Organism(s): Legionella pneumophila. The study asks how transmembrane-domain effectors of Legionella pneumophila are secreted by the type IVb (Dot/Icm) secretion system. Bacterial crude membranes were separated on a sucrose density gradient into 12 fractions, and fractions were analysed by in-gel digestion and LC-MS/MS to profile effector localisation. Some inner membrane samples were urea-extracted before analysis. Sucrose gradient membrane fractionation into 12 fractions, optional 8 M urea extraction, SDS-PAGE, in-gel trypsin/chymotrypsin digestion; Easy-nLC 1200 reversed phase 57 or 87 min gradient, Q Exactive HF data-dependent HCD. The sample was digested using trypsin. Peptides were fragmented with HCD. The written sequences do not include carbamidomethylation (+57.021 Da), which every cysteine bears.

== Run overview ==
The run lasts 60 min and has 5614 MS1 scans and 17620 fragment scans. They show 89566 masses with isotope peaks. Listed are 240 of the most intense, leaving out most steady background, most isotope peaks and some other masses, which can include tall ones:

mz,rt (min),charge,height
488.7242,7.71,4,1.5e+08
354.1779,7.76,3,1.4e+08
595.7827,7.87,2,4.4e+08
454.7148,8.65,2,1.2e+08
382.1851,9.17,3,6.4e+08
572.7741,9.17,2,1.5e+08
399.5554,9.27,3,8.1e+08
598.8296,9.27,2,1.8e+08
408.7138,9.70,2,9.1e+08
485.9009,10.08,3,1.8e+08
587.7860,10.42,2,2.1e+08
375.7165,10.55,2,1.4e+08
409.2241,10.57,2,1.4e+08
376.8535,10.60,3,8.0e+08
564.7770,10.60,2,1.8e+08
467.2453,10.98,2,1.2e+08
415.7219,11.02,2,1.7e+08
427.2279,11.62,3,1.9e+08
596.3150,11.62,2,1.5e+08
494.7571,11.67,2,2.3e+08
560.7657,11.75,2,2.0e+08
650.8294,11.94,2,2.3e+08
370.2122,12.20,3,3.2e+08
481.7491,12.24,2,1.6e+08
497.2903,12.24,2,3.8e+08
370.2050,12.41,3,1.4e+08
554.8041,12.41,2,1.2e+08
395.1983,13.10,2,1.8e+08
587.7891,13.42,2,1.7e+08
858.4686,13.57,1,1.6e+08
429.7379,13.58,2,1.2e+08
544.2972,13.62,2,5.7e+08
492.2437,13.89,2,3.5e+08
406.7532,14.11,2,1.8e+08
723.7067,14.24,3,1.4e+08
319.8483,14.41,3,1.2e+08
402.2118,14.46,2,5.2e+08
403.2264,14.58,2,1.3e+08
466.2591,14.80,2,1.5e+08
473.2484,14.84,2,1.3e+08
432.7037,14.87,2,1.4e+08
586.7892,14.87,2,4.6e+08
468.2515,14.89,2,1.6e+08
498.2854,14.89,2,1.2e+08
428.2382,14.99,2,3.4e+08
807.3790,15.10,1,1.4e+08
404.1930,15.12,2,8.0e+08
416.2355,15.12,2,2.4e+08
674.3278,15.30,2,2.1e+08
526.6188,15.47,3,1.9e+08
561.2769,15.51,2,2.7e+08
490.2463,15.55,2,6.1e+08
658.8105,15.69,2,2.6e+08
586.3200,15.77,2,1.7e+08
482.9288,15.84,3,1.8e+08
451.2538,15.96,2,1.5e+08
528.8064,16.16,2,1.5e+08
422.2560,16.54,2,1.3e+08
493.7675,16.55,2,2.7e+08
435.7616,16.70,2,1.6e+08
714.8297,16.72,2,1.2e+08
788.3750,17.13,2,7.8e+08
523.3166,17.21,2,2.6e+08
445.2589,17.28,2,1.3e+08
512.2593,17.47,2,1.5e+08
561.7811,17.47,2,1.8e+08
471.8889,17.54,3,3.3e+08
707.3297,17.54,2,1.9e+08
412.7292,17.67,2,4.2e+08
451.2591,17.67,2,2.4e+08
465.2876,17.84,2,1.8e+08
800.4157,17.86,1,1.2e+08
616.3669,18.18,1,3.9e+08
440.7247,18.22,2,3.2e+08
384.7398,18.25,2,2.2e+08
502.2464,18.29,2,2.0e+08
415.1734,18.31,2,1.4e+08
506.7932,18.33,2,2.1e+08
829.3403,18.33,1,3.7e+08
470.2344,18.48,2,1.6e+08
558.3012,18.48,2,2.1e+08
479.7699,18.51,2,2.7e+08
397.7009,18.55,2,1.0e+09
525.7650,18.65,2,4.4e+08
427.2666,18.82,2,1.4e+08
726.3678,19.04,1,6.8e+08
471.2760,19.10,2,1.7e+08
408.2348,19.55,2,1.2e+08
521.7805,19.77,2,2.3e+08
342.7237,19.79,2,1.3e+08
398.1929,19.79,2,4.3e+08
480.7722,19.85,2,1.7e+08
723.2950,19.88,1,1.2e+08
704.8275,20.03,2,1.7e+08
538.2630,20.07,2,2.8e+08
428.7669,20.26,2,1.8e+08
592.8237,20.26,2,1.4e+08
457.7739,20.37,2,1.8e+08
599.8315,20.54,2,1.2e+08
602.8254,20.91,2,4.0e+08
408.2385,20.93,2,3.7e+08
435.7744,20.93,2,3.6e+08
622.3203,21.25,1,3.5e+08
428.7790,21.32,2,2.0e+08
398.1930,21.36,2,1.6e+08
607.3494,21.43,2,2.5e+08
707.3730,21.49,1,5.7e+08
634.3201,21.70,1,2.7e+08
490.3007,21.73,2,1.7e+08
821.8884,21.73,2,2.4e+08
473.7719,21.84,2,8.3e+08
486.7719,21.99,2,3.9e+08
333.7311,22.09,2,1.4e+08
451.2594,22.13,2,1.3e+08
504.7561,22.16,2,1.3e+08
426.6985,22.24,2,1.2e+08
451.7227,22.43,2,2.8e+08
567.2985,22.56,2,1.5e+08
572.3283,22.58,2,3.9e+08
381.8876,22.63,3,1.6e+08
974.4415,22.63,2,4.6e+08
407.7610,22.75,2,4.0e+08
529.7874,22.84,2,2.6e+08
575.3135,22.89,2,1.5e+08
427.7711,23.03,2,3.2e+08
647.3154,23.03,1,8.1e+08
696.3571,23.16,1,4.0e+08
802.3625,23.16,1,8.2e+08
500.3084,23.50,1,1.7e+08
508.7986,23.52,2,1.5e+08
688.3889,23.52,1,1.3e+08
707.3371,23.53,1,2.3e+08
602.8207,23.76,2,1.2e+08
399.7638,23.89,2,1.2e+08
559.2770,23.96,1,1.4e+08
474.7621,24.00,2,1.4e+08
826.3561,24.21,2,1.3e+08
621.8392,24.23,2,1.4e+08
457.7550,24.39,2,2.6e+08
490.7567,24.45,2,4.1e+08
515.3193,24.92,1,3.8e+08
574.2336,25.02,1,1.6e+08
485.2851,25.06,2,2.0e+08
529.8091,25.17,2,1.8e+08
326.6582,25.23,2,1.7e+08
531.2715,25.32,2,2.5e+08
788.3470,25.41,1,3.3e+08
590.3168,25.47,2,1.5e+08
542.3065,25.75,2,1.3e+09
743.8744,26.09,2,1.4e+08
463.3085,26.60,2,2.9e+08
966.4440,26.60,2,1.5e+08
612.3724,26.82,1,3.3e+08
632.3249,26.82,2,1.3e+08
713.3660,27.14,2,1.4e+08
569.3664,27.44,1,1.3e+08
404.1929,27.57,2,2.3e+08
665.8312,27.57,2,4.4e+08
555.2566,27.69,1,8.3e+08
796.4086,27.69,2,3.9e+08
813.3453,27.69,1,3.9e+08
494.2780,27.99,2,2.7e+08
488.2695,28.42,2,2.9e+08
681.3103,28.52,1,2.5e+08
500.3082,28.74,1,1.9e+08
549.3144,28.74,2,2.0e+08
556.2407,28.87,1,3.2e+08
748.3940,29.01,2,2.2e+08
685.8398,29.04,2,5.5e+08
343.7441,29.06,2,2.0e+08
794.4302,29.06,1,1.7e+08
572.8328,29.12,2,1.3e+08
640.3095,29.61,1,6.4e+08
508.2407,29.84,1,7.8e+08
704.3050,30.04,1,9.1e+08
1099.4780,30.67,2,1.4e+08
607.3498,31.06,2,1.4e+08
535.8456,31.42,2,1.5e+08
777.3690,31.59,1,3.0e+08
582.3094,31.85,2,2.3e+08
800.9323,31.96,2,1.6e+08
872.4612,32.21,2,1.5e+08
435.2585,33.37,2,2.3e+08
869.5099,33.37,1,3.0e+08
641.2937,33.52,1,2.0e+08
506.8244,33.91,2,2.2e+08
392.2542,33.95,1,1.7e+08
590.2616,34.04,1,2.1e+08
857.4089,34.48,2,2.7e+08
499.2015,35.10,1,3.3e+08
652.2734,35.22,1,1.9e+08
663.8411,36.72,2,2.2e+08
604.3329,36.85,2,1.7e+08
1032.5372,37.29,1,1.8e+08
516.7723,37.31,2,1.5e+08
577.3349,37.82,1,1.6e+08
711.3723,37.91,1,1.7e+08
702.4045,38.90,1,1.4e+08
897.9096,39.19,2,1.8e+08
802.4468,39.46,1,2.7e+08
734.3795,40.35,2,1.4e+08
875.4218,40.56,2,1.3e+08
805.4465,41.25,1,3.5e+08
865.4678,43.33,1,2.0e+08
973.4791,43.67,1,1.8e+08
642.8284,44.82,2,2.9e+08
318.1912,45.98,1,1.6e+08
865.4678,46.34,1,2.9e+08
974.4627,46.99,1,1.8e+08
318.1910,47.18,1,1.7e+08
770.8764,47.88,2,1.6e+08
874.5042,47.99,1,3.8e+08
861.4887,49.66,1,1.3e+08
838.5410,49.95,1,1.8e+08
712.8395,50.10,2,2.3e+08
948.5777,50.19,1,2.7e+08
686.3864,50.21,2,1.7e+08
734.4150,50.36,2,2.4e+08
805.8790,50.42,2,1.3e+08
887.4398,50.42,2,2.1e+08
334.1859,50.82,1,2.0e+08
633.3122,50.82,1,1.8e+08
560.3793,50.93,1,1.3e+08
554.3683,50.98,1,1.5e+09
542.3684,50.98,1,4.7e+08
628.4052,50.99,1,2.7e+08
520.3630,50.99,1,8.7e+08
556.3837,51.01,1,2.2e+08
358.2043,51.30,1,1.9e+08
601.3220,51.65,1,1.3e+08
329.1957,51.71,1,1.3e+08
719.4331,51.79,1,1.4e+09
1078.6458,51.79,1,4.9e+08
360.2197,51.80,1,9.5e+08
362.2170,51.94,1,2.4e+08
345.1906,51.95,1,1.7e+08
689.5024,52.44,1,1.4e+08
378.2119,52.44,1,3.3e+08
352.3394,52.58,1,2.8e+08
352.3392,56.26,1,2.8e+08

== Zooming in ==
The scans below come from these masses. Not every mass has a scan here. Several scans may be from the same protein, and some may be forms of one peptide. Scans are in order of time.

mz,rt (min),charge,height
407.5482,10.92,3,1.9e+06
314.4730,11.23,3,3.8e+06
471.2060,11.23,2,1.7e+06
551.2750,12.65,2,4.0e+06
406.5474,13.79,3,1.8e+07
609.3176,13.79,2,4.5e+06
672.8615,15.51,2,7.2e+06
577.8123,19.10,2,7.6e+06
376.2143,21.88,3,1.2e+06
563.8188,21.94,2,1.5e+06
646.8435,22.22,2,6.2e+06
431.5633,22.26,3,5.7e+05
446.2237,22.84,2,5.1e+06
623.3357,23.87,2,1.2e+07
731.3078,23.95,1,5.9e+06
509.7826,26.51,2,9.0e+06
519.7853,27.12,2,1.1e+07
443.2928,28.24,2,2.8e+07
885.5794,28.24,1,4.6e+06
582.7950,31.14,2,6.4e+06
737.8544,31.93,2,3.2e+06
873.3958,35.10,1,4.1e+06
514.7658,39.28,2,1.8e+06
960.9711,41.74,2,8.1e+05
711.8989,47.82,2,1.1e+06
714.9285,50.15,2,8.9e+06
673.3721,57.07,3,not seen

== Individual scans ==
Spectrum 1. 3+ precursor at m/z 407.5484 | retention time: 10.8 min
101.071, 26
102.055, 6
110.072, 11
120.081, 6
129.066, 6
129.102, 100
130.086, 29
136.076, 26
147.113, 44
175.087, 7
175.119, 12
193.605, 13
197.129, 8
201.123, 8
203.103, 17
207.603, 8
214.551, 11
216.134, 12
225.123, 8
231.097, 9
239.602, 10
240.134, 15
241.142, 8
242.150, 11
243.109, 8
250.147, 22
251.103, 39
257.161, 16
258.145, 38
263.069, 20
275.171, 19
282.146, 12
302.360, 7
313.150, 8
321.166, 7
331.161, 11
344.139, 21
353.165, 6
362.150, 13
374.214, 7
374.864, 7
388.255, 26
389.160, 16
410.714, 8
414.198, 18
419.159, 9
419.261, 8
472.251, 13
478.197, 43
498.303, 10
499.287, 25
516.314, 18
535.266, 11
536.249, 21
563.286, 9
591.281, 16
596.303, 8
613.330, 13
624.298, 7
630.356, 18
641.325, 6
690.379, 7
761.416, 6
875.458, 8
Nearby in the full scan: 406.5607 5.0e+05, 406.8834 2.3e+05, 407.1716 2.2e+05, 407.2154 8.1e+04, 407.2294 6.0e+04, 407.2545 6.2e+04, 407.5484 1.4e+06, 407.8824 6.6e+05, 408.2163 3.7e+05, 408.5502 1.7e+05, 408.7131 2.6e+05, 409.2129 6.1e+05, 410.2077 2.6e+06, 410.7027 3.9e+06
Fragment annotation:
m/z 101.071: Imm-Q
m/z 129.102: y1-H2O
m/z 130.086: y1-NH3
m/z 147.113: y1
m/z 216.134: b2
m/z 239.602: b4 2+
m/z 250.147: y4-NH3 2+
m/z 257.161: y2-H2O
m/z 258.145: y2-NH3
m/z 275.171: y2
m/z 313.150: b3-H2O
m/z 331.161: b3
m/z 353.165: b6 2+
m/z 388.255: y3
m/z 414.198: b4-CH4SO
m/z 478.197: b4
m/z 498.303: y4-H2O
m/z 499.287: y4-NH3
m/z 516.314: y4
m/z 563.286: a5
m/z 591.281: b5
m/z 613.330: y5-NH3
m/z 630.356: y5
m/z 641.325: b6-CH4SO
Best candidate: SKDM[Oxidation]LNQLQK (confidence 0.99)

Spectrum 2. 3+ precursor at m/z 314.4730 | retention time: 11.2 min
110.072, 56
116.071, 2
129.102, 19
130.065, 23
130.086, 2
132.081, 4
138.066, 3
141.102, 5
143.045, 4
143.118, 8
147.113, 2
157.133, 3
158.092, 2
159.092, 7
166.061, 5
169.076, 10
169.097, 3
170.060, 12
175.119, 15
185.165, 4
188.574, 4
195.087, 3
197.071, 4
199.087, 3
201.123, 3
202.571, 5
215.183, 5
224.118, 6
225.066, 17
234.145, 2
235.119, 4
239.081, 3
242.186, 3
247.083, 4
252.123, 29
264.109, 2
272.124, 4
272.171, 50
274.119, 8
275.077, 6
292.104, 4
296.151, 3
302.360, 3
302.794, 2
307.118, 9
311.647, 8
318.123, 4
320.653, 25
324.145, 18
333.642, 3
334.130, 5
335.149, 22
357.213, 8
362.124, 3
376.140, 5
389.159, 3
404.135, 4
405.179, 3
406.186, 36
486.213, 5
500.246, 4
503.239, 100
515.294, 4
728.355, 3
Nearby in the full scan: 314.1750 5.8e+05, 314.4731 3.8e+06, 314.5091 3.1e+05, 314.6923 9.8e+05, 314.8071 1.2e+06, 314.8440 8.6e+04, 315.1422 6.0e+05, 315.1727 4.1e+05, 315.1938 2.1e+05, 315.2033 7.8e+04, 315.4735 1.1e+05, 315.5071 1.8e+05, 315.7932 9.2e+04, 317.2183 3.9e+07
Fragment annotation:
m/z 110.072: Imm-H
m/z 141.102: int. PA-CO
m/z 158.092: y1-NH3
m/z 159.092: Imm-W
m/z 169.097: int. PA
m/z 175.119: y1
m/z 235.119: int. HP
m/z 252.123: y4 2+
m/z 274.119: a2
m/z 296.151: int. WH-CO
m/z 318.123: y2-NH3
m/z 320.653: y5 2+
m/z 324.145: int. WH
m/z 335.149: y2
m/z 389.159: y3-NH3
m/z 405.179: y6-NH3 2+
m/z 406.186: y3
m/z 486.213: y4-NH3
m/z 503.239: y4
Best candidate: DWHPACR (confidence 0.98)

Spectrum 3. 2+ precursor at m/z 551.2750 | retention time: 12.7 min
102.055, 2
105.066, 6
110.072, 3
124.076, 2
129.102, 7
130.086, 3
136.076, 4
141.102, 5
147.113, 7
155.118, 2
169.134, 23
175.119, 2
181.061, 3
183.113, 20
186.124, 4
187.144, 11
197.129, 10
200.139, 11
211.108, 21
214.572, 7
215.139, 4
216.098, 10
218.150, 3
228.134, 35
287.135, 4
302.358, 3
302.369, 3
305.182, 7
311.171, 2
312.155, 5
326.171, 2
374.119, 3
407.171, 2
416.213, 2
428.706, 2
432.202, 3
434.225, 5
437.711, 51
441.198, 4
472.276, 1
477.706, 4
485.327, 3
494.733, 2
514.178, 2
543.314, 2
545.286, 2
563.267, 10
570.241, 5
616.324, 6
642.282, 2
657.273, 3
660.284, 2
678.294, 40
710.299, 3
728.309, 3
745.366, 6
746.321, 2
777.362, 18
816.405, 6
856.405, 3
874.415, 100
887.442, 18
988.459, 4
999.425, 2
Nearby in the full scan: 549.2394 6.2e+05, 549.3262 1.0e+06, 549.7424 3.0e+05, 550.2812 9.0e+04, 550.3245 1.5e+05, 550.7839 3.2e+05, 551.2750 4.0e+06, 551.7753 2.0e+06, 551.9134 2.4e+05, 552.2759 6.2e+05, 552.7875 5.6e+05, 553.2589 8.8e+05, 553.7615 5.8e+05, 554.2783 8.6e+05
Fragment annotation:
m/z 102.055: Imm-E
m/z 129.102: y1-H2O
m/z 130.086: y1-NH3
m/z 147.113: y1
m/z 169.134: int. PV-CO
m/z 197.129: int. PV
m/z 200.139: a2
m/z 211.108: b2-NH3
m/z 218.150: y2
m/z 228.134: b2
m/z 305.182: y3
m/z 311.171: int. NPV
m/z 312.155: int. PVD
m/z 374.119: int. DEQ[Deamidated]
m/z 416.213: y4-H2O
m/z 428.706: y8-H2O 2+
m/z 434.225: y4
m/z 437.711: y8 2+
m/z 441.198: int. PVDE
m/z 494.733: y9 2+
m/z 563.267: y5
m/z 570.241: int. PVDEQ[Deamidated]
m/z 657.273: int. PVDEQ[Deamidated]S
m/z 660.284: y6-H2O
m/z 678.294: y6
m/z 777.362: y7
m/z 856.405: y8-H2O
m/z 874.415: y8
m/z 988.459: y9
Best candidate: INPVDEQ[Deamidated]SAK (confidence 0.99)

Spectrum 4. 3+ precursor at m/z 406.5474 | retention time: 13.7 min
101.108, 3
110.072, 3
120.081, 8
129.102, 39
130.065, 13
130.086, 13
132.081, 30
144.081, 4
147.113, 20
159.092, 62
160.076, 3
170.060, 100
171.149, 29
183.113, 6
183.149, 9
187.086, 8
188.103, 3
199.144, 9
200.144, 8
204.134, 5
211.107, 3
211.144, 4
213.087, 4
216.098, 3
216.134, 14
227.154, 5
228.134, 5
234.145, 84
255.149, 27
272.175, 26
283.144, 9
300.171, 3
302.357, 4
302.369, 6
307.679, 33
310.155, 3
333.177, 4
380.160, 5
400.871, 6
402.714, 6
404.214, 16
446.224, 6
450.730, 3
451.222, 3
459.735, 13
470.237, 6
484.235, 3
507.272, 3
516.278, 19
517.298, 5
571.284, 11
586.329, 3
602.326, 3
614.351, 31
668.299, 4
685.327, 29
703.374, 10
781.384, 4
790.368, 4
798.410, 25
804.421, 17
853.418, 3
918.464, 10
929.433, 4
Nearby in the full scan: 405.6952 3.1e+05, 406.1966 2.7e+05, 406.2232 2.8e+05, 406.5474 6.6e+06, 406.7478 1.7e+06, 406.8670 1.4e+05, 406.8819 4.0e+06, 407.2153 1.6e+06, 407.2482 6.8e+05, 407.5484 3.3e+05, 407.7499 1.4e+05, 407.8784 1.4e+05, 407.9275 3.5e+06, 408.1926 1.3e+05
Fragment annotation:
m/z 101.108: Imm-K
m/z 129.102: y1-H2O
m/z 130.086: y1-NH3
m/z 147.113: y1
m/z 159.092: Imm-W
m/z 216.134: y2-H2O
m/z 234.145: y2
m/z 272.175: a2
m/z 300.171: b2
m/z 400.871: parent-NH3 3+
m/z 402.714: y7 2+
m/z 446.224: y4
m/z 450.730: y8-H2O 2+
m/z 451.222: y8-NH3 2+
m/z 459.735: y8 2+
m/z 470.237: int. TRPD
m/z 484.235: b8-NH3 2+
m/z 507.272: y9-H2O 2+
m/z 516.278: y9 2+
m/z 602.326: y5
m/z 703.374: y6
m/z 804.421: y7
m/z 918.464: y8
Best candidate: WLNTTRPDSK (confidence 0.99)

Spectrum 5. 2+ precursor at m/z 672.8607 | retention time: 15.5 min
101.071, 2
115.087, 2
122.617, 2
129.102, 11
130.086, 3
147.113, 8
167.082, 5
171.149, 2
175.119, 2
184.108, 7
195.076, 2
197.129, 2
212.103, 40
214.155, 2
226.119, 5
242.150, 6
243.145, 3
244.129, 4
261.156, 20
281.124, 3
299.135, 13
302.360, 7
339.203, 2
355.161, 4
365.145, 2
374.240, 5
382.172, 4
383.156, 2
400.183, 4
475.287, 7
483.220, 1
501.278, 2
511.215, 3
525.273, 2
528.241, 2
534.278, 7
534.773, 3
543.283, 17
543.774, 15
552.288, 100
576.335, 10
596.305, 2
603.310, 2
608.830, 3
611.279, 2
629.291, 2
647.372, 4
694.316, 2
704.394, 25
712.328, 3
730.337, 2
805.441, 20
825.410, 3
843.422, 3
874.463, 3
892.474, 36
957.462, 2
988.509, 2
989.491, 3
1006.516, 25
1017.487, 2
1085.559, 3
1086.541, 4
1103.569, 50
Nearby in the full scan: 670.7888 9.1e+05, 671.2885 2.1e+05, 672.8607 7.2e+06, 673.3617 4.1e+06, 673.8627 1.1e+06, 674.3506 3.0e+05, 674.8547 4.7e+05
Fragment annotation:
m/z 101.071: a2
m/z 129.102: y1-H2O
m/z 130.086: y1-NH3
m/z 147.113: y1
m/z 184.108: int. PN-CO
m/z 212.103: int. PN
m/z 214.155: a3
m/z 242.150: b3
m/z 243.145: y2-H2O
m/z 244.129: y2-NH3
m/z 261.156: y2
m/z 281.124: int. PNS-H2O
m/z 299.135: int. PNS
m/z 339.203: b4
m/z 374.240: y3
m/z 400.183: int. PNST
m/z 475.287: y4
m/z 528.241: int. PNSTGA
m/z 543.283: y11-H2O 2+
m/z 543.774: y11-NH3 2+
m/z 552.288: y11 2+
m/z 576.335: y5
m/z 608.830: y12 2+
m/z 647.372: y6
m/z 704.394: y7
m/z 805.441: y8
m/z 874.463: y9-H2O
m/z 892.474: y9
m/z 988.509: y10-H2O
m/z 989.491: y10-NH3
m/z 1006.516: y10
m/z 1085.559: y11-H2O
m/z 1086.541: y11-NH3
m/z 1103.569: y11
Best candidate: AGIPNSTGATTINK (confidence 0.99)

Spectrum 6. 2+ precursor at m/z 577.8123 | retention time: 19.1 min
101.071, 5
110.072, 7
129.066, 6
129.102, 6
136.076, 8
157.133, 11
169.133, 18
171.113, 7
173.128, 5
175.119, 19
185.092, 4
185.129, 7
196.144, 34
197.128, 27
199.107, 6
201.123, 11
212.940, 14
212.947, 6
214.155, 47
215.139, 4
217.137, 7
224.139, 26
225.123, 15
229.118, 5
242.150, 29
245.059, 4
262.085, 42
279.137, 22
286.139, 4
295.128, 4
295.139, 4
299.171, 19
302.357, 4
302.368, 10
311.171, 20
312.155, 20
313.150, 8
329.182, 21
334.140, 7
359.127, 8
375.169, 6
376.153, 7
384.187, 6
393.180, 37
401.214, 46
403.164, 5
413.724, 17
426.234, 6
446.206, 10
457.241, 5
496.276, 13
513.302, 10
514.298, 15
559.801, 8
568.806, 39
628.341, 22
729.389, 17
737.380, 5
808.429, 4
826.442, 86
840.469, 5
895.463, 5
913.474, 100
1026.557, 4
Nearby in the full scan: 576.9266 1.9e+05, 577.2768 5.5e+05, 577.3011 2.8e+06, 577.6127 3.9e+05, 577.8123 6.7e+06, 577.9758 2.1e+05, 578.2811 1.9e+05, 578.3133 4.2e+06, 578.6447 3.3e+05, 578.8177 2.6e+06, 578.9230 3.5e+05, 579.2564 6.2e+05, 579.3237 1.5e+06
Fragment annotation:
m/z 101.071: a1
m/z 171.113: int. PT-CO
m/z 173.128: int. LS-CO
m/z 175.119: y1
m/z 185.092: int. SP
m/z 199.107: int. PT
m/z 201.123: int. LS
m/z 214.155: a2
m/z 224.139: b2-H2O
m/z 225.123: b2-NH3
m/z 242.150: b2
m/z 286.139: int. SPT
m/z 295.139: int. PTN-H2O
m/z 311.171: b3-H2O
m/z 312.155: b3-NH3
m/z 313.150: int. PTN
m/z 329.182: b3
m/z 384.187: y3-NH3
m/z 401.214: y3
m/z 413.724: y7 2+
m/z 426.234: b4
m/z 457.241: y8 2+
m/z 514.298: y4
m/z 568.806: parent-H2O 2+
m/z 628.341: y5
m/z 729.389: y6
m/z 737.380: b7-NH3
m/z 808.429: y7-H2O
m/z 826.442: y7
m/z 895.463: y8-H2O
m/z 913.474: y8
m/z 1026.557: y9
Best candidate: QLSPTNLPER (confidence 0.99)

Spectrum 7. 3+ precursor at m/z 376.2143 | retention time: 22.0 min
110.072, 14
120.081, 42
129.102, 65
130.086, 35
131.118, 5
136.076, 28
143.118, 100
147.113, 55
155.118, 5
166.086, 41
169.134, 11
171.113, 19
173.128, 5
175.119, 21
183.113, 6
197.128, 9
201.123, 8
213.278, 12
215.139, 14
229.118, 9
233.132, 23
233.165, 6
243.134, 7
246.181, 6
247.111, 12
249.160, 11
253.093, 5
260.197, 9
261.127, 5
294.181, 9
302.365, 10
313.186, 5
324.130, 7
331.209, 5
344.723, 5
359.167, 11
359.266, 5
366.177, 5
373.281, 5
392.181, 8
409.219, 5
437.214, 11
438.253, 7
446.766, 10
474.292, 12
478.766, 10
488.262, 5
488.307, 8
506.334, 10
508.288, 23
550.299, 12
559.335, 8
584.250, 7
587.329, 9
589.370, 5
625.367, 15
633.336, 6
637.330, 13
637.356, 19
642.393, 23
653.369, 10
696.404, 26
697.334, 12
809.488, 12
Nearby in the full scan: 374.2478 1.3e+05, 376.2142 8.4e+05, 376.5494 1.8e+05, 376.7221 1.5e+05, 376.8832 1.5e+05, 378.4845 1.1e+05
Fragment annotation:
m/z 110.072: Imm-H
m/z 129.102: y1-H2O
m/z 130.086: y1-NH3
m/z 143.118: a2
m/z 147.113: y1
m/z 171.113: b2
m/z 260.197: y2
m/z 313.186: y5 2+
m/z 324.130: int. AHD
m/z 366.177: int. HDL
m/z 373.281: y3
m/z 437.214: int. LAHD
m/z 446.766: y8-CH4SO 2+
m/z 478.766: y8 2+
m/z 488.307: y4
m/z 625.367: y5
m/z 696.404: y6
m/z 809.488: y7
Best candidate: AVM[Oxidation]LAHDLIK (confidence 0.99)

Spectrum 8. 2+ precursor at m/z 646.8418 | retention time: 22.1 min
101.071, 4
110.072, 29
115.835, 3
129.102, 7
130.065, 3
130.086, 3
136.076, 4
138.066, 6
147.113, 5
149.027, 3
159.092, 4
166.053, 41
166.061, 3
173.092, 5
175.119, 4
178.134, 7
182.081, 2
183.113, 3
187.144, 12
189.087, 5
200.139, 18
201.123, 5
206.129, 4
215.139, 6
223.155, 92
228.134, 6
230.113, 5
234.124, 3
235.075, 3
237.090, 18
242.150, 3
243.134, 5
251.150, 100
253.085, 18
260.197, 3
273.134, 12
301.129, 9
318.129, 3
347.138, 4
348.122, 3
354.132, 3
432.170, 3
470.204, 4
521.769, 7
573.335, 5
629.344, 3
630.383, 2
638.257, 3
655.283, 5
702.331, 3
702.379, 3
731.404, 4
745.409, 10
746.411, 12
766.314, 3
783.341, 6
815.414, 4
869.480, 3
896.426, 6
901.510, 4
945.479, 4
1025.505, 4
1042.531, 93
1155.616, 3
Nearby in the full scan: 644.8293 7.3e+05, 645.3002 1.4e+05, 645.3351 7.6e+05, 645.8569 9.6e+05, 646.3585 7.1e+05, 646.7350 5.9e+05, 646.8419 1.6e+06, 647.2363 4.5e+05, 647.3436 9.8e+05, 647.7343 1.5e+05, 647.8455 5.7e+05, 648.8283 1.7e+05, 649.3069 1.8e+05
Fragment annotation:
m/z 101.071: Imm-Q
m/z 110.072: Imm-H
m/z 129.102: y1-H2O
m/z 130.086: y1-NH3
m/z 147.113: y1
m/z 159.092: Imm-W
m/z 223.155: a2
m/z 242.150: int. QL
m/z 251.150: b2
m/z 260.197: y2
m/z 470.204: int. PGWE
m/z 521.769: y9 2+
m/z 573.335: y5
m/z 655.283: int. PGWENA
m/z 702.331: b6-H2O
m/z 702.379: y6
m/z 945.479: y8
m/z 1025.505: y9-NH3
m/z 1042.531: y9
m/z 1155.616: y10
Best candidate: HLPGWENAQLK (confidence 0.99)

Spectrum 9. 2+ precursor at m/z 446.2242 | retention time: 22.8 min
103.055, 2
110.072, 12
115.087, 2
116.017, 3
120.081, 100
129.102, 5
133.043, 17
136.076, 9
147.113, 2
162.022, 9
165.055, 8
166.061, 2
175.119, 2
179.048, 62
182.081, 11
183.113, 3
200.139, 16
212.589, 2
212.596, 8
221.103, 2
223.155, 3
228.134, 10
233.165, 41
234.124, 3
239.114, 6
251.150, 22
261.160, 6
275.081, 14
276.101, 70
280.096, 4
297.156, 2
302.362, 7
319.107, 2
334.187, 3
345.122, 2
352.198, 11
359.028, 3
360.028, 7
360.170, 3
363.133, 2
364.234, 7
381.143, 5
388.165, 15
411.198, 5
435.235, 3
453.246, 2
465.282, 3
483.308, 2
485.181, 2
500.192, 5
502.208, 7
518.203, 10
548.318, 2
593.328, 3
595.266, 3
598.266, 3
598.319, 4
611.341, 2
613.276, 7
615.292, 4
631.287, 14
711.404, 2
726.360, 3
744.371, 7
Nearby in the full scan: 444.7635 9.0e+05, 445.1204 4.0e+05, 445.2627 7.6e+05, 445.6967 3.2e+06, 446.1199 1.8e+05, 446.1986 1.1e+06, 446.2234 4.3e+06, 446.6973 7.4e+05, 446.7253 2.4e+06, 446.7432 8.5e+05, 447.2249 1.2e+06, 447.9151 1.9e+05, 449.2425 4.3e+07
Fragment annotation:
m/z 110.072: Imm-H
m/z 120.081: Imm-F
m/z 133.043: Imm-C(cam)
m/z 179.048: y1
m/z 221.103: int. HT-H2O
m/z 223.155: int. LH-CO
m/z 233.165: a2
m/z 239.114: int. HT
m/z 251.150: int. LH
m/z 261.160: b2
m/z 280.096: y2
m/z 334.187: int. LHT-H2O
m/z 352.198: int. LHT
m/z 363.133: y3-H2O
m/z 364.234: int. LLH
m/z 381.143: y3
m/z 453.246: int. LHTT
m/z 465.282: int. LLHT
m/z 500.192: y4-H2O
m/z 518.203: y4
m/z 613.276: y5-H2O
m/z 631.287: y5
m/z 726.360: y6-H2O
m/z 744.371: y6
Best candidate: FLLHTTC (confidence 0.99)

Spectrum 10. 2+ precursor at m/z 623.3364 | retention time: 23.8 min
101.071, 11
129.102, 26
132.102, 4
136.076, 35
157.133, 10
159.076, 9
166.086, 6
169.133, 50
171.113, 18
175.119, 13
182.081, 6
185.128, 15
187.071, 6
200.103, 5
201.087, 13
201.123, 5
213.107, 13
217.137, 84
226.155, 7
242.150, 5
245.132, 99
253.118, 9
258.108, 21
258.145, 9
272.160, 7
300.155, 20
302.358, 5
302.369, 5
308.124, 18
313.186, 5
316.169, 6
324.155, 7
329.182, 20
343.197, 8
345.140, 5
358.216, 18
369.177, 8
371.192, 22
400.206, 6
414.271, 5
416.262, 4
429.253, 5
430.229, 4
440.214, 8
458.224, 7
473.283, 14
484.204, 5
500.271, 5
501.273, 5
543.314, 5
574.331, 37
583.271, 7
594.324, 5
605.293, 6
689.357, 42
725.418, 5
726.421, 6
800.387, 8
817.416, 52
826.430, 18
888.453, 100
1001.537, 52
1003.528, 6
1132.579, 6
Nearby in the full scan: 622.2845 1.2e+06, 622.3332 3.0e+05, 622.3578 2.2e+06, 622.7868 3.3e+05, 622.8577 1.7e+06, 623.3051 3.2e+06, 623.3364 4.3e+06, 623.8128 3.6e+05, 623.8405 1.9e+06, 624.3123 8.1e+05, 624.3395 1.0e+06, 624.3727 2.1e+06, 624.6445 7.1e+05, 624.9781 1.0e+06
Fragment annotation:
m/z 101.071: Imm-Q
m/z 157.133: int. IA-CO
m/z 159.076: int. TG
m/z 175.119: y1
m/z 185.128: int. IA
m/z 200.103: int. AQ
m/z 217.137: a2
m/z 242.150: int. GAI
m/z 245.132: b2
m/z 313.186: int. IAQ
m/z 316.169: int. MIA
m/z 345.140: int. QDT
m/z 358.216: b3
m/z 400.206: y8-H2O 2+
m/z 416.262: y4
m/z 429.253: b4
m/z 473.283: y5
m/z 501.273: y10 2+
m/z 574.331: y6
m/z 689.357: y7
m/z 800.387: y8-NH3
m/z 817.416: y8
m/z 888.453: y9
m/z 1001.537: y10
m/z 1132.579: y11
Best candidate: LMIAQDTGGAIR (confidence 0.99)

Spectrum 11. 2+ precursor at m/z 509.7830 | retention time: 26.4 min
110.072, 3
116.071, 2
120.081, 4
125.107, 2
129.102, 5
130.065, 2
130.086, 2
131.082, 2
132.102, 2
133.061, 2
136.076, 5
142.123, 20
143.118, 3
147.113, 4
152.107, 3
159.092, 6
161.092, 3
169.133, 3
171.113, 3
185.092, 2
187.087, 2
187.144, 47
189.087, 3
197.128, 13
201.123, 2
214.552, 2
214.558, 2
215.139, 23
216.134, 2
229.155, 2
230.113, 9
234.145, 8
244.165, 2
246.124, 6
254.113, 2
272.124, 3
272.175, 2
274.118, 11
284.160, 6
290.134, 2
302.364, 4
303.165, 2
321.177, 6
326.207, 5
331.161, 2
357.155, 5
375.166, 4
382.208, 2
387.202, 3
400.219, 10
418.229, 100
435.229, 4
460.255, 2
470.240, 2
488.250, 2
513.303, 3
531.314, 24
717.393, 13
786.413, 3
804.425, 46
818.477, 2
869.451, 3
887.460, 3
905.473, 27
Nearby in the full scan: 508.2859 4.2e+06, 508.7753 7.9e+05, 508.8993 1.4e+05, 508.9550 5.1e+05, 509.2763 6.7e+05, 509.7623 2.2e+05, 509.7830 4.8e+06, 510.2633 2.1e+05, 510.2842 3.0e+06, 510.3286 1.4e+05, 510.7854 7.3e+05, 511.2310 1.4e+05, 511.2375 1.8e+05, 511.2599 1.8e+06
Fragment annotation:
m/z 129.102: y1-H2O
m/z 130.086: y1-NH3
m/z 147.113: y1
m/z 159.092: Imm-W
m/z 161.092: int. TS-CO
m/z 185.092: int. PS
m/z 187.144: a2
m/z 189.087: int. TS
m/z 197.128: b2-H2O
m/z 215.139: b2
m/z 216.134: y2-H2O
m/z 234.145: y2
m/z 246.124: int. SW-CO
m/z 254.113: int. PSS-H2O
m/z 272.124: int. PSS
m/z 274.118: int. SW
m/z 284.160: b3-H2O
m/z 303.165: y3-H2O
m/z 321.177: y3
m/z 357.155: int. TSW-H2O
m/z 375.166: int. TSW
m/z 387.202: int. SWL
m/z 400.219: y4-H2O
m/z 418.229: y4
m/z 460.255: a4
m/z 470.240: b4-H2O
m/z 488.250: b4
m/z 513.303: y5-H2O
m/z 531.314: y5
m/z 717.393: y6
m/z 786.413: y7-H2O
m/z 804.425: y7
m/z 887.460: y8-H2O
m/z 905.473: y8
Best candidate: ITSWLPSSK (confidence 0.99)

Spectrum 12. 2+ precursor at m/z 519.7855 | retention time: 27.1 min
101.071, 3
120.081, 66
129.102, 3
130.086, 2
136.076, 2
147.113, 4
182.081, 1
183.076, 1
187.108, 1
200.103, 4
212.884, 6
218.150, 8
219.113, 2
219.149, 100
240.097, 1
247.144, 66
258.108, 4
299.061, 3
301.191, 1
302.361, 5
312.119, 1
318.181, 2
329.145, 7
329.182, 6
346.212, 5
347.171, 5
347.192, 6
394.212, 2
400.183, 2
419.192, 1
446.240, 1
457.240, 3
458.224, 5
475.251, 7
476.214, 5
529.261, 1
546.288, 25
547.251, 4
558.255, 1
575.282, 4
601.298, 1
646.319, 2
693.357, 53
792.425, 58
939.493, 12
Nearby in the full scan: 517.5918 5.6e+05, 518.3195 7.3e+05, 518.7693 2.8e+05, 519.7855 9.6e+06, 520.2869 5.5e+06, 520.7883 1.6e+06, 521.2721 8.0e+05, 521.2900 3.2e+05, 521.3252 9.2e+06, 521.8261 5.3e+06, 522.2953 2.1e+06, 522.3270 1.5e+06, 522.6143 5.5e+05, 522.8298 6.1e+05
Fragment annotation:
m/z 101.071: Imm-Q
m/z 120.081: Imm-F
m/z 129.102: y1-H2O
m/z 130.086: y1-NH3
m/z 147.113: y1
m/z 200.103: int. AQ
m/z 218.150: y2
m/z 219.113: int. FA
m/z 219.149: a2
m/z 240.097: int. QE-H2O
m/z 247.144: b2
m/z 258.108: int. QE
m/z 318.181: int. VFA
m/z 329.145: int. AQE
m/z 329.182: y3-H2O
m/z 346.212: b3
m/z 347.171: int. FAQ
m/z 347.192: y3
m/z 394.212: int. FVF
m/z 400.183: int. AQEA
m/z 446.240: int. VFAQ
m/z 457.240: y4-H2O
m/z 458.224: y4-NH3
m/z 475.251: y4
m/z 476.214: int. FAQE
m/z 529.261: y5-NH3
m/z 546.288: y5
m/z 693.357: y6
m/z 792.425: y7
m/z 939.493: y8
Best candidate: VFVFAQEAK (confidence 0.99)

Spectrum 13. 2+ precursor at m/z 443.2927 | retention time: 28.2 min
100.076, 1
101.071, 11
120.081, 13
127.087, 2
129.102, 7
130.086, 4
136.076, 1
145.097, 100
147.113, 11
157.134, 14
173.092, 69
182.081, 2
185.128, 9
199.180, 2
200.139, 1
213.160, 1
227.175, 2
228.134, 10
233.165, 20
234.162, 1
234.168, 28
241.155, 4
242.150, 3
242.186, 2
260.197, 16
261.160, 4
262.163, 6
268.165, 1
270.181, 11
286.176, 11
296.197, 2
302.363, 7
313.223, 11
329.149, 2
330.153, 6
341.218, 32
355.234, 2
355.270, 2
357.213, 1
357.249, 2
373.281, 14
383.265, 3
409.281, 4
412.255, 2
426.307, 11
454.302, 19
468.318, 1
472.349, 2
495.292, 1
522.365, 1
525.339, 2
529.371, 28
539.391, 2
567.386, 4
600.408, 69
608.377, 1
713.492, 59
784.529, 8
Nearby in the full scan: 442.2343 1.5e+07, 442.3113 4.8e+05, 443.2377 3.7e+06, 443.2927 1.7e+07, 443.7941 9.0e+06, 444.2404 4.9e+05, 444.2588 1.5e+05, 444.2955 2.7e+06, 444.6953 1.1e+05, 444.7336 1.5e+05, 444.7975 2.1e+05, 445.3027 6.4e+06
Fragment annotation:
m/z 129.102: y1-H2O
m/z 130.086: y1-NH3
m/z 145.097: a2
m/z 147.113: y1
m/z 157.134: int. AI-CO
m/z 173.092: b2
m/z 185.128: int. AI
m/z 199.180: int. LI-CO
m/z 213.160: int. VL
m/z 227.175: int. LI
m/z 228.134: int. AGV
m/z 242.150: int. IAG
m/z 242.186: y2-H2O
m/z 260.197: y2
m/z 268.165: b3-H2O
m/z 270.181: int. GVL
m/z 286.176: b3
m/z 341.218: int. IAGV
m/z 355.270: y3-H2O
m/z 357.213: b4
m/z 357.249: y7 2+
m/z 373.281: y3
m/z 383.265: int. GVLI
m/z 472.349: y4
m/z 495.292: b6-H2O
m/z 529.371: y5
m/z 600.408: y6
m/z 608.377: b7-H2O
m/z 713.492: y7
m/z 784.529: y8
Best candidate: TAIAGVLIK (confidence 0.99)

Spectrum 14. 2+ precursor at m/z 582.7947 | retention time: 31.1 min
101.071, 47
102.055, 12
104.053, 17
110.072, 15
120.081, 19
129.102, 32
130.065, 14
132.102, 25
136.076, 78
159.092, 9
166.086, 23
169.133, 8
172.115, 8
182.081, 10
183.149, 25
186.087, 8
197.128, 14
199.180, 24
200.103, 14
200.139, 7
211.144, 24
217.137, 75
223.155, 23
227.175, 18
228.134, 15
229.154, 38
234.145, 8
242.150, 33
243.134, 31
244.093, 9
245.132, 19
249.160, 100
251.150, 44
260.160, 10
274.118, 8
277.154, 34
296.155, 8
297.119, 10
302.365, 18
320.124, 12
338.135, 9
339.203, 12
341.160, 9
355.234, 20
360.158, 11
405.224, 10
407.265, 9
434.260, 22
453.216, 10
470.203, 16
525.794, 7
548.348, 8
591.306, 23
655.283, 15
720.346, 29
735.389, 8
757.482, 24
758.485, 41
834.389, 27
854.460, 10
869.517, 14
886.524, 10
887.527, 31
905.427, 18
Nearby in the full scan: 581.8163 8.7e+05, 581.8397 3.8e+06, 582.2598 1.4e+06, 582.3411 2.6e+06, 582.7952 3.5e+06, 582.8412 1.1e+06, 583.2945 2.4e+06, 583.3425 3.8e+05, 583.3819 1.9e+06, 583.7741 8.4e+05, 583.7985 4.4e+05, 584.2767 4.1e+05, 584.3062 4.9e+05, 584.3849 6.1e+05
Fragment annotation:
m/z 101.071: Imm-Q
m/z 102.055: Imm-E
m/z 110.072: Imm-H
m/z 132.102: y1
m/z 159.092: Imm-W
m/z 223.155: a2
m/z 242.150: y2-H2O
m/z 243.134: y2-NH3
m/z 251.150: b2
m/z 260.160: y2
m/z 296.155: b5 2+
m/z 341.160: int. PGW
m/z 405.224: b4
m/z 453.216: b8 2+
m/z 470.203: int. PGWE
m/z 591.306: b5
m/z 655.283: int. PGWENA
m/z 720.346: b6
m/z 834.389: b7
m/z 905.427: b8
Best candidate: HLPGWENAQL (confidence 0.99)

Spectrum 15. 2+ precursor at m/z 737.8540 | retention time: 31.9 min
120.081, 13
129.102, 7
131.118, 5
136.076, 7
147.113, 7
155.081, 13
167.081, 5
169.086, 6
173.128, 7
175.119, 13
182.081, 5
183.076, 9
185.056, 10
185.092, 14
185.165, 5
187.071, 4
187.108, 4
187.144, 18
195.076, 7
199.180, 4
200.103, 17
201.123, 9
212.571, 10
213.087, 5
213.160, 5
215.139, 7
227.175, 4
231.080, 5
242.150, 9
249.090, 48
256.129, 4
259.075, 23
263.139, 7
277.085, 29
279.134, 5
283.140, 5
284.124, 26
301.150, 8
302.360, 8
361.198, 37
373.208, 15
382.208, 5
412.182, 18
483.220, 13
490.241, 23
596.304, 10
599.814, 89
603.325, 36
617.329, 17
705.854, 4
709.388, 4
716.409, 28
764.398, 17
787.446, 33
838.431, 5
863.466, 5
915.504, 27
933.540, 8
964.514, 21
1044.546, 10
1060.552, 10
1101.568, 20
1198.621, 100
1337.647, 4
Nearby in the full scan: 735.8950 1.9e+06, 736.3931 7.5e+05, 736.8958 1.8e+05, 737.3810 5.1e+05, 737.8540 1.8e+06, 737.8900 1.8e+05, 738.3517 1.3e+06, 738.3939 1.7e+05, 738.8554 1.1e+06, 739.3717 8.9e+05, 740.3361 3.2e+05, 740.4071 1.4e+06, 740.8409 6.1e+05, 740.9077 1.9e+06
Fragment annotation:
m/z 155.081: int. PG
m/z 175.119: y1
m/z 187.071: int. GE
m/z 199.180: int. II-CO
m/z 200.103: int. QA
m/z 213.087: b2-CH4SO
m/z 227.175: int. II
m/z 249.090: a2
m/z 259.075: b2-H2O
m/z 277.085: b2
m/z 284.124: int. EPG
m/z 361.198: y2
m/z 412.182: int. PGEQ
m/z 483.220: int. PGEQA
m/z 490.241: y3
m/z 596.304: int. PGEQAI
m/z 599.814: y10 2+
m/z 603.325: y4
m/z 705.854: parent-CH4SO 2+
m/z 716.409: y5
m/z 787.446: y6
m/z 915.504: y7
m/z 1044.546: y8
m/z 1101.568: y9
m/z 1198.621: y10
Best candidate: M[Oxidation]EPGEQAIIEWR (confidence 0.99)

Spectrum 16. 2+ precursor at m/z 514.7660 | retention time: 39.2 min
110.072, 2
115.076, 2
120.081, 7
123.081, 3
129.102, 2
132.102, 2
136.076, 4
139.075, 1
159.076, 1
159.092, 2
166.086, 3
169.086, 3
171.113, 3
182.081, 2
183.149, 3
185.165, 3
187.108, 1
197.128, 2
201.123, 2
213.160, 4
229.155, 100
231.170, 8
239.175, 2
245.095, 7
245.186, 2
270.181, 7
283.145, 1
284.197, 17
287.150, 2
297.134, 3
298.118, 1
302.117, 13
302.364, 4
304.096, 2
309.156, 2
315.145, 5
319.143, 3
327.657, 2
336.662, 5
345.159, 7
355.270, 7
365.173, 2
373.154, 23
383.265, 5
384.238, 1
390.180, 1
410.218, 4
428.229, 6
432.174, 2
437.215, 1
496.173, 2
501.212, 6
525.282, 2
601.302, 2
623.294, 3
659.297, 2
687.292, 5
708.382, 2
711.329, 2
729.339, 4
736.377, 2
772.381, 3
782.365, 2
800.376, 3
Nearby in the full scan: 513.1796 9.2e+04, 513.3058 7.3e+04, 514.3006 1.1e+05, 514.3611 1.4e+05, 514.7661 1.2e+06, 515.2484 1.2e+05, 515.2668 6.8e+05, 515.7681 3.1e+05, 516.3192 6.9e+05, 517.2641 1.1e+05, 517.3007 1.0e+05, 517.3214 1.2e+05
Fragment annotation:
m/z 132.102: y1
m/z 159.092: Imm-W
m/z 229.155: y2
m/z 245.095: int. PM[Oxidation]
m/z 287.150: a2
m/z 297.134: b2-H2O
m/z 298.118: b2-NH3
m/z 302.117: int. PM[Oxidation]G
m/z 315.145: b2
m/z 373.154: int. PM[Oxidation]GA
m/z 410.218: b3-H2O
m/z 428.229: b3
m/z 525.282: b4
m/z 601.302: y6
m/z 711.329: b6-H2O
m/z 729.339: b6
m/z 736.377: b7-CH4SO
m/z 772.381: a7
m/z 782.365: b7-H2O
m/z 800.376: b7
Best candidate: QWIPM[Oxidation]GAPL (confidence 0.99)

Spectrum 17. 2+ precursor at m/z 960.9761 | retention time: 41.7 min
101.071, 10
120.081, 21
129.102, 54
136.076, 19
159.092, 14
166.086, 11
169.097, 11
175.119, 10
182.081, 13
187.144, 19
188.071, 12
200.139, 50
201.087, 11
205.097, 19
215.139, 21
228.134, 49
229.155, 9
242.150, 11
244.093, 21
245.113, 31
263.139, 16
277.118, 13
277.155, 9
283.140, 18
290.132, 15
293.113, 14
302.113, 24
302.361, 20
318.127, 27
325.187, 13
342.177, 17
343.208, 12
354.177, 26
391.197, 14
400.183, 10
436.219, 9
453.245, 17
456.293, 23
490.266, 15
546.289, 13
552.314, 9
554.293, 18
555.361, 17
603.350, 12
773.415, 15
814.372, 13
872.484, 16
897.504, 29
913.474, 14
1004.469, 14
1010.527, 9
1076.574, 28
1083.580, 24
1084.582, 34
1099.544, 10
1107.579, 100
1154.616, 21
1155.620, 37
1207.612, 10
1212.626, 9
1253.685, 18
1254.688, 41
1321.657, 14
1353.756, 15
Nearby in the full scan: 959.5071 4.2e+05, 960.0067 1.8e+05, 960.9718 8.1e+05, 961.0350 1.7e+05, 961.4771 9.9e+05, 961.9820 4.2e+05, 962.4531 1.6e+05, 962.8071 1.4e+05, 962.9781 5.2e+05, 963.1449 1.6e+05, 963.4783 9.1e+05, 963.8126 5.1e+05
Fragment annotation:
m/z 159.092: Imm-W
m/z 175.119: y1
m/z 302.113: b2
m/z 343.208: y3
m/z 554.293: y10 2+
m/z 814.372: b7
m/z 913.474: y8
m/z 1010.527: y9
m/z 1107.579: y10
Best candidate: DWLGDNLPPDELNVAPR (confidence 0.80)

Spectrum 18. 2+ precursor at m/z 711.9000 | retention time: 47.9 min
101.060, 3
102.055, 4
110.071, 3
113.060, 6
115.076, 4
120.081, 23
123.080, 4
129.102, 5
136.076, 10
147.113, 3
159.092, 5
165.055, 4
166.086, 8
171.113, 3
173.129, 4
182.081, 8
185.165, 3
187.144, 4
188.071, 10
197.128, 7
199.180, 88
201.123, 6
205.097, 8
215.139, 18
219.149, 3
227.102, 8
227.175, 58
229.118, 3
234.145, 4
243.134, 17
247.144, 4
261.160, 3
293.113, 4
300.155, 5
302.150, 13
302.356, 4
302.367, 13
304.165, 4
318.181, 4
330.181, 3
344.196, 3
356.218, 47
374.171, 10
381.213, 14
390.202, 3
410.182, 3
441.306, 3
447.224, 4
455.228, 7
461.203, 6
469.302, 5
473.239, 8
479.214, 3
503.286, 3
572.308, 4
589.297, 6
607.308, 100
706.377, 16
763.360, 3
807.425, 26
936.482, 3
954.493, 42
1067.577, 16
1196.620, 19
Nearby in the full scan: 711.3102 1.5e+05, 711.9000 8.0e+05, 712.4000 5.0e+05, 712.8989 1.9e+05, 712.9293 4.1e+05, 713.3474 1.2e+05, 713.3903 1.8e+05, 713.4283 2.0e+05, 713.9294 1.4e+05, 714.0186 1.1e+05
Fragment annotation:
m/z 102.055: Imm-E
m/z 120.081: Imm-F
m/z 129.102: y1-H2O
m/z 147.113: y1
m/z 173.129: int. TV-CO
m/z 197.128: int. VP
m/z 199.180: a2
m/z 201.123: int. TV
m/z 215.139: int. IE-CO
m/z 227.102: int. PE
m/z 227.175: b2
m/z 234.145: y2
m/z 243.134: int. IE
m/z 261.160: int. IF
m/z 356.218: b3
m/z 374.171: int. PEF
m/z 381.213: y3
m/z 390.202: int. EIF
m/z 441.306: a4
m/z 461.203: int. PEFS
m/z 469.302: b4
m/z 473.239: int. VPEF
m/z 503.286: int. IEIF
m/z 589.297: y5-H2O
m/z 607.308: y5
m/z 706.377: y6
m/z 807.425: y7
m/z 936.482: y8-H2O
m/z 954.493: y8
m/z 1067.577: y9
m/z 1196.620: y10
Best candidate: LIEIFTVPEFSK (confidence 0.99)

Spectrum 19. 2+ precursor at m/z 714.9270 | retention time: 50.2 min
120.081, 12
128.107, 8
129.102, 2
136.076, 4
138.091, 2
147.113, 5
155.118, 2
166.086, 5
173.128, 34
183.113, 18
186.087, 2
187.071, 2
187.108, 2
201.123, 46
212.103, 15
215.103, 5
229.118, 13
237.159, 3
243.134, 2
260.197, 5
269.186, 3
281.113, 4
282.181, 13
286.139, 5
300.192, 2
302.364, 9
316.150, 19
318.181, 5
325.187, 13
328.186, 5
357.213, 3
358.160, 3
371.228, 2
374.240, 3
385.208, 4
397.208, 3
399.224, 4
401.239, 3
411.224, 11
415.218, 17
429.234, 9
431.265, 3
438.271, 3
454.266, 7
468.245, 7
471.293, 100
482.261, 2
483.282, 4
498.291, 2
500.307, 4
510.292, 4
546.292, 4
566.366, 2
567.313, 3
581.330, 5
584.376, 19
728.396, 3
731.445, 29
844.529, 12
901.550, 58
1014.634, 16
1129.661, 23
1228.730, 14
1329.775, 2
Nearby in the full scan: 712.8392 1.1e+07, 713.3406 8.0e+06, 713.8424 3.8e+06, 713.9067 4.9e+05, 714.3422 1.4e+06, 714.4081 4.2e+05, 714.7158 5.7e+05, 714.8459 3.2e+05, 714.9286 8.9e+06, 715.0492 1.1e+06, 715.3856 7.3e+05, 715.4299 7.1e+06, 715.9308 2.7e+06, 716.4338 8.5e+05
Fragment annotation:
m/z 120.081: Imm-F
m/z 129.102: y1-H2O
m/z 147.113: y1
m/z 173.128: a2
m/z 183.113: b2-H2O
m/z 187.108: int. VD-CO
m/z 201.123: b2
m/z 212.103: int. PN
m/z 215.103: int. VD
m/z 229.118: int. DL
m/z 260.197: y2
m/z 282.181: b3-H2O
m/z 286.139: int. DLG
m/z 300.192: b3
m/z 316.150: int. TVD
m/z 318.181: int. GLF
m/z 325.187: int. LPN
m/z 328.186: int. VDL
m/z 357.213: y3-NH3
m/z 374.240: y3
m/z 385.208: int. VDLG
m/z 397.208: b4-H2O
m/z 399.224: int. DLGL
m/z 415.218: b4
m/z 429.234: int. TVDL
m/z 431.265: int. LGLF
m/z 438.271: int. LPNL
m/z 454.266: y4-NH3
m/z 471.293: y4
m/z 510.292: b5-H2O
m/z 567.313: b6-H2O
m/z 584.376: y5
m/z 731.445: y6
m/z 844.529: y7
m/z 901.550: y8
m/z 1014.634: y9
m/z 1129.661: y10
m/z 1228.730: y11
m/z 1329.775: y12
Best candidate: VTVDLGLFLPNLK (confidence 0.99)

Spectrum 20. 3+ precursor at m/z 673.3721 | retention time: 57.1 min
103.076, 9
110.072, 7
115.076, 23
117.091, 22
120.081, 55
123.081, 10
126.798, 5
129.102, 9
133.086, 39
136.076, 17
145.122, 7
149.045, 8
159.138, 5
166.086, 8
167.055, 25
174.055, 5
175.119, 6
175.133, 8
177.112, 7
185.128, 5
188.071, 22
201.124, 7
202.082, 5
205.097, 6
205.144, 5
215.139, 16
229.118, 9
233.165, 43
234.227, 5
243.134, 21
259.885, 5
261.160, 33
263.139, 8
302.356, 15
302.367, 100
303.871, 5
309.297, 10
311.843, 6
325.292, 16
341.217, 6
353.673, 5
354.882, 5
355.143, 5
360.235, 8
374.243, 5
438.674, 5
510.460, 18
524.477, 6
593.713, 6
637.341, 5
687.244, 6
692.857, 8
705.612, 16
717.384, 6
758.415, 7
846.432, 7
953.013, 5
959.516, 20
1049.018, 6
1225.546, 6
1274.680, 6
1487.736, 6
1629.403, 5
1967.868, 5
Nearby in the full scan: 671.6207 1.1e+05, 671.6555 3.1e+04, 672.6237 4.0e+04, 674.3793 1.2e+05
Fragment annotation:
m/z 120.081: Imm-F
m/z 175.119: y1
m/z 202.082: int. GSG
m/z 233.165: a2
m/z 261.160: b2
m/z 360.235: y3
m/z 374.243: b3
m/z 637.341: y12 2+
m/z 692.857: y13-NH3 2+
m/z 717.384: y6
m/z 846.432: y7
m/z 959.516: y8
Best candidate: LFLEIQGSGIIELEDGKR as its M+1 isotope (confidence 0.90)

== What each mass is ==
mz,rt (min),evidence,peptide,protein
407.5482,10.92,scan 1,SKDM[Oxidation]LNQLQK,petA
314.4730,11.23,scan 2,DWHPACR,Membrane-bound lytic murein transglycosylase A (A0AAP3HEN0)
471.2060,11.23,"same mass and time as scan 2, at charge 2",DWHPACR,Membrane-bound lytic murein transglycosylase A (A0AAP3HEN0)
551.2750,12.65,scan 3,INPVDEQ[Deamidated]SAK,Membrane-bound lytic murein transglycosylase A (A0AAP3HEN0)
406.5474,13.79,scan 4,WLNTTRPDSK,Membrane-bound lytic murein transglycosylase A (A0AAP3HEN0)
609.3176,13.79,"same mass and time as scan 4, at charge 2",WLNTTRPDSK,Membrane-bound lytic murein transglycosylase A (A0AAP3HEN0)
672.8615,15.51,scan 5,AGIPNSTGATTINK,paaJ
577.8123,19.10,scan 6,QLSPTNLPER,Proton/sodium-glutamate symport protein (Q5ZXL3)
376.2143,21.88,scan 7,AVM[Oxidation]LAHDLIK,paaJ
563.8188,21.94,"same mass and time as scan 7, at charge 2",AVM[Oxidation]LAHDLIK,paaJ
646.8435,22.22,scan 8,HLPGWENAQLK,Membrane-bound lytic murein transglycosylase A (A0AAP3HEN0)
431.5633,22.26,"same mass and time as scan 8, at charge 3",HLPGWENAQLK,Membrane-bound lytic murein transglycosylase A (A0AAP3HEN0)
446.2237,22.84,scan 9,FLLHTTC,petA
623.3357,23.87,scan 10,LMIAQDTGGAIR,Membrane-bound lytic murein transglycosylase A (A0AAP3HEN0)
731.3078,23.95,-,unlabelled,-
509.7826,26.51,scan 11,ITSWLPSSK,petA
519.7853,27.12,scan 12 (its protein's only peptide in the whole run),VFVFAQEAK,secE (rests on one peptide)
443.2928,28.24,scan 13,TAIAGVLIK,Membrane-bound lytic murein transglycosylase A (A0AAP3HEN0)
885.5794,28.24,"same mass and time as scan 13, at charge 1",TAIAGVLIK,Membrane-bound lytic murein transglycosylase A (A0AAP3HEN0)
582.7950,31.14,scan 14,HLPGWENAQL,Membrane-bound lytic murein transglycosylase A (A0AAP3HEN0)
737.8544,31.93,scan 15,M[Oxidation]EPGEQAIIEWR,petA
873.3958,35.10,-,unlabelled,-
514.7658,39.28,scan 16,QWIPM[Oxidation]GAPL,Membrane-bound lytic murein transglycosylase A (A0AAP3HEN0)
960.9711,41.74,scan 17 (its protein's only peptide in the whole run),DWLGDNLPPDELNVAPR (uncertain),"Sorbosone dehydrogenase family protein (A0AAN5PEJ7), if the peptide is right (rests on one peptide)"
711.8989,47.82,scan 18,LIEIFTVPEFSK,Proton/sodium-glutamate symport protein (Q5ZXL3)
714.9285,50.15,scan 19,VTVDLGLFLPNLK,Membrane-bound lytic murein transglycosylase A (A0AAP3HEN0)
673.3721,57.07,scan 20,LFLEIQGSGIIELEDGKR as its M+1 isotope,Membrane-bound lytic murein transglycosylase A (A0AAP3HEN0)

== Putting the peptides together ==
- Scans 1, 9, 11 and 15: 4 peptides of Ubiquinol-cytochrome c reductase iron-sulfur subunit (petA, A0A2S6EVI5). These scans cover residues 27-33, 48-56, 71-82 and 92-101 of its 208 residues.
- Scans 2, 3, 4, 8, 10, 13, 14, 16, 19 and 20: 10 peptides of Membrane-bound lytic murein transglycosylase A (O6C86_12375, A0AAP3HEN0). These scans cover residues 39-49, 82-88, 93-102, 154-166, 210-227, 241-249, 314-332 and 343-354 of its 398 residues.
- Scans 5 and 7: 2 peptides of Acetyl-CoA C-acetyltransferase (paaJ, A0A128XET3). These scans cover residues 75-88 and 96-105 of its 394 residues.
- Scans 6 and 18: 2 peptides of Proton/sodium-glutamate symport protein (lpg0718, Q5ZXL3). These scans cover residues 118-139 of its 415 residues.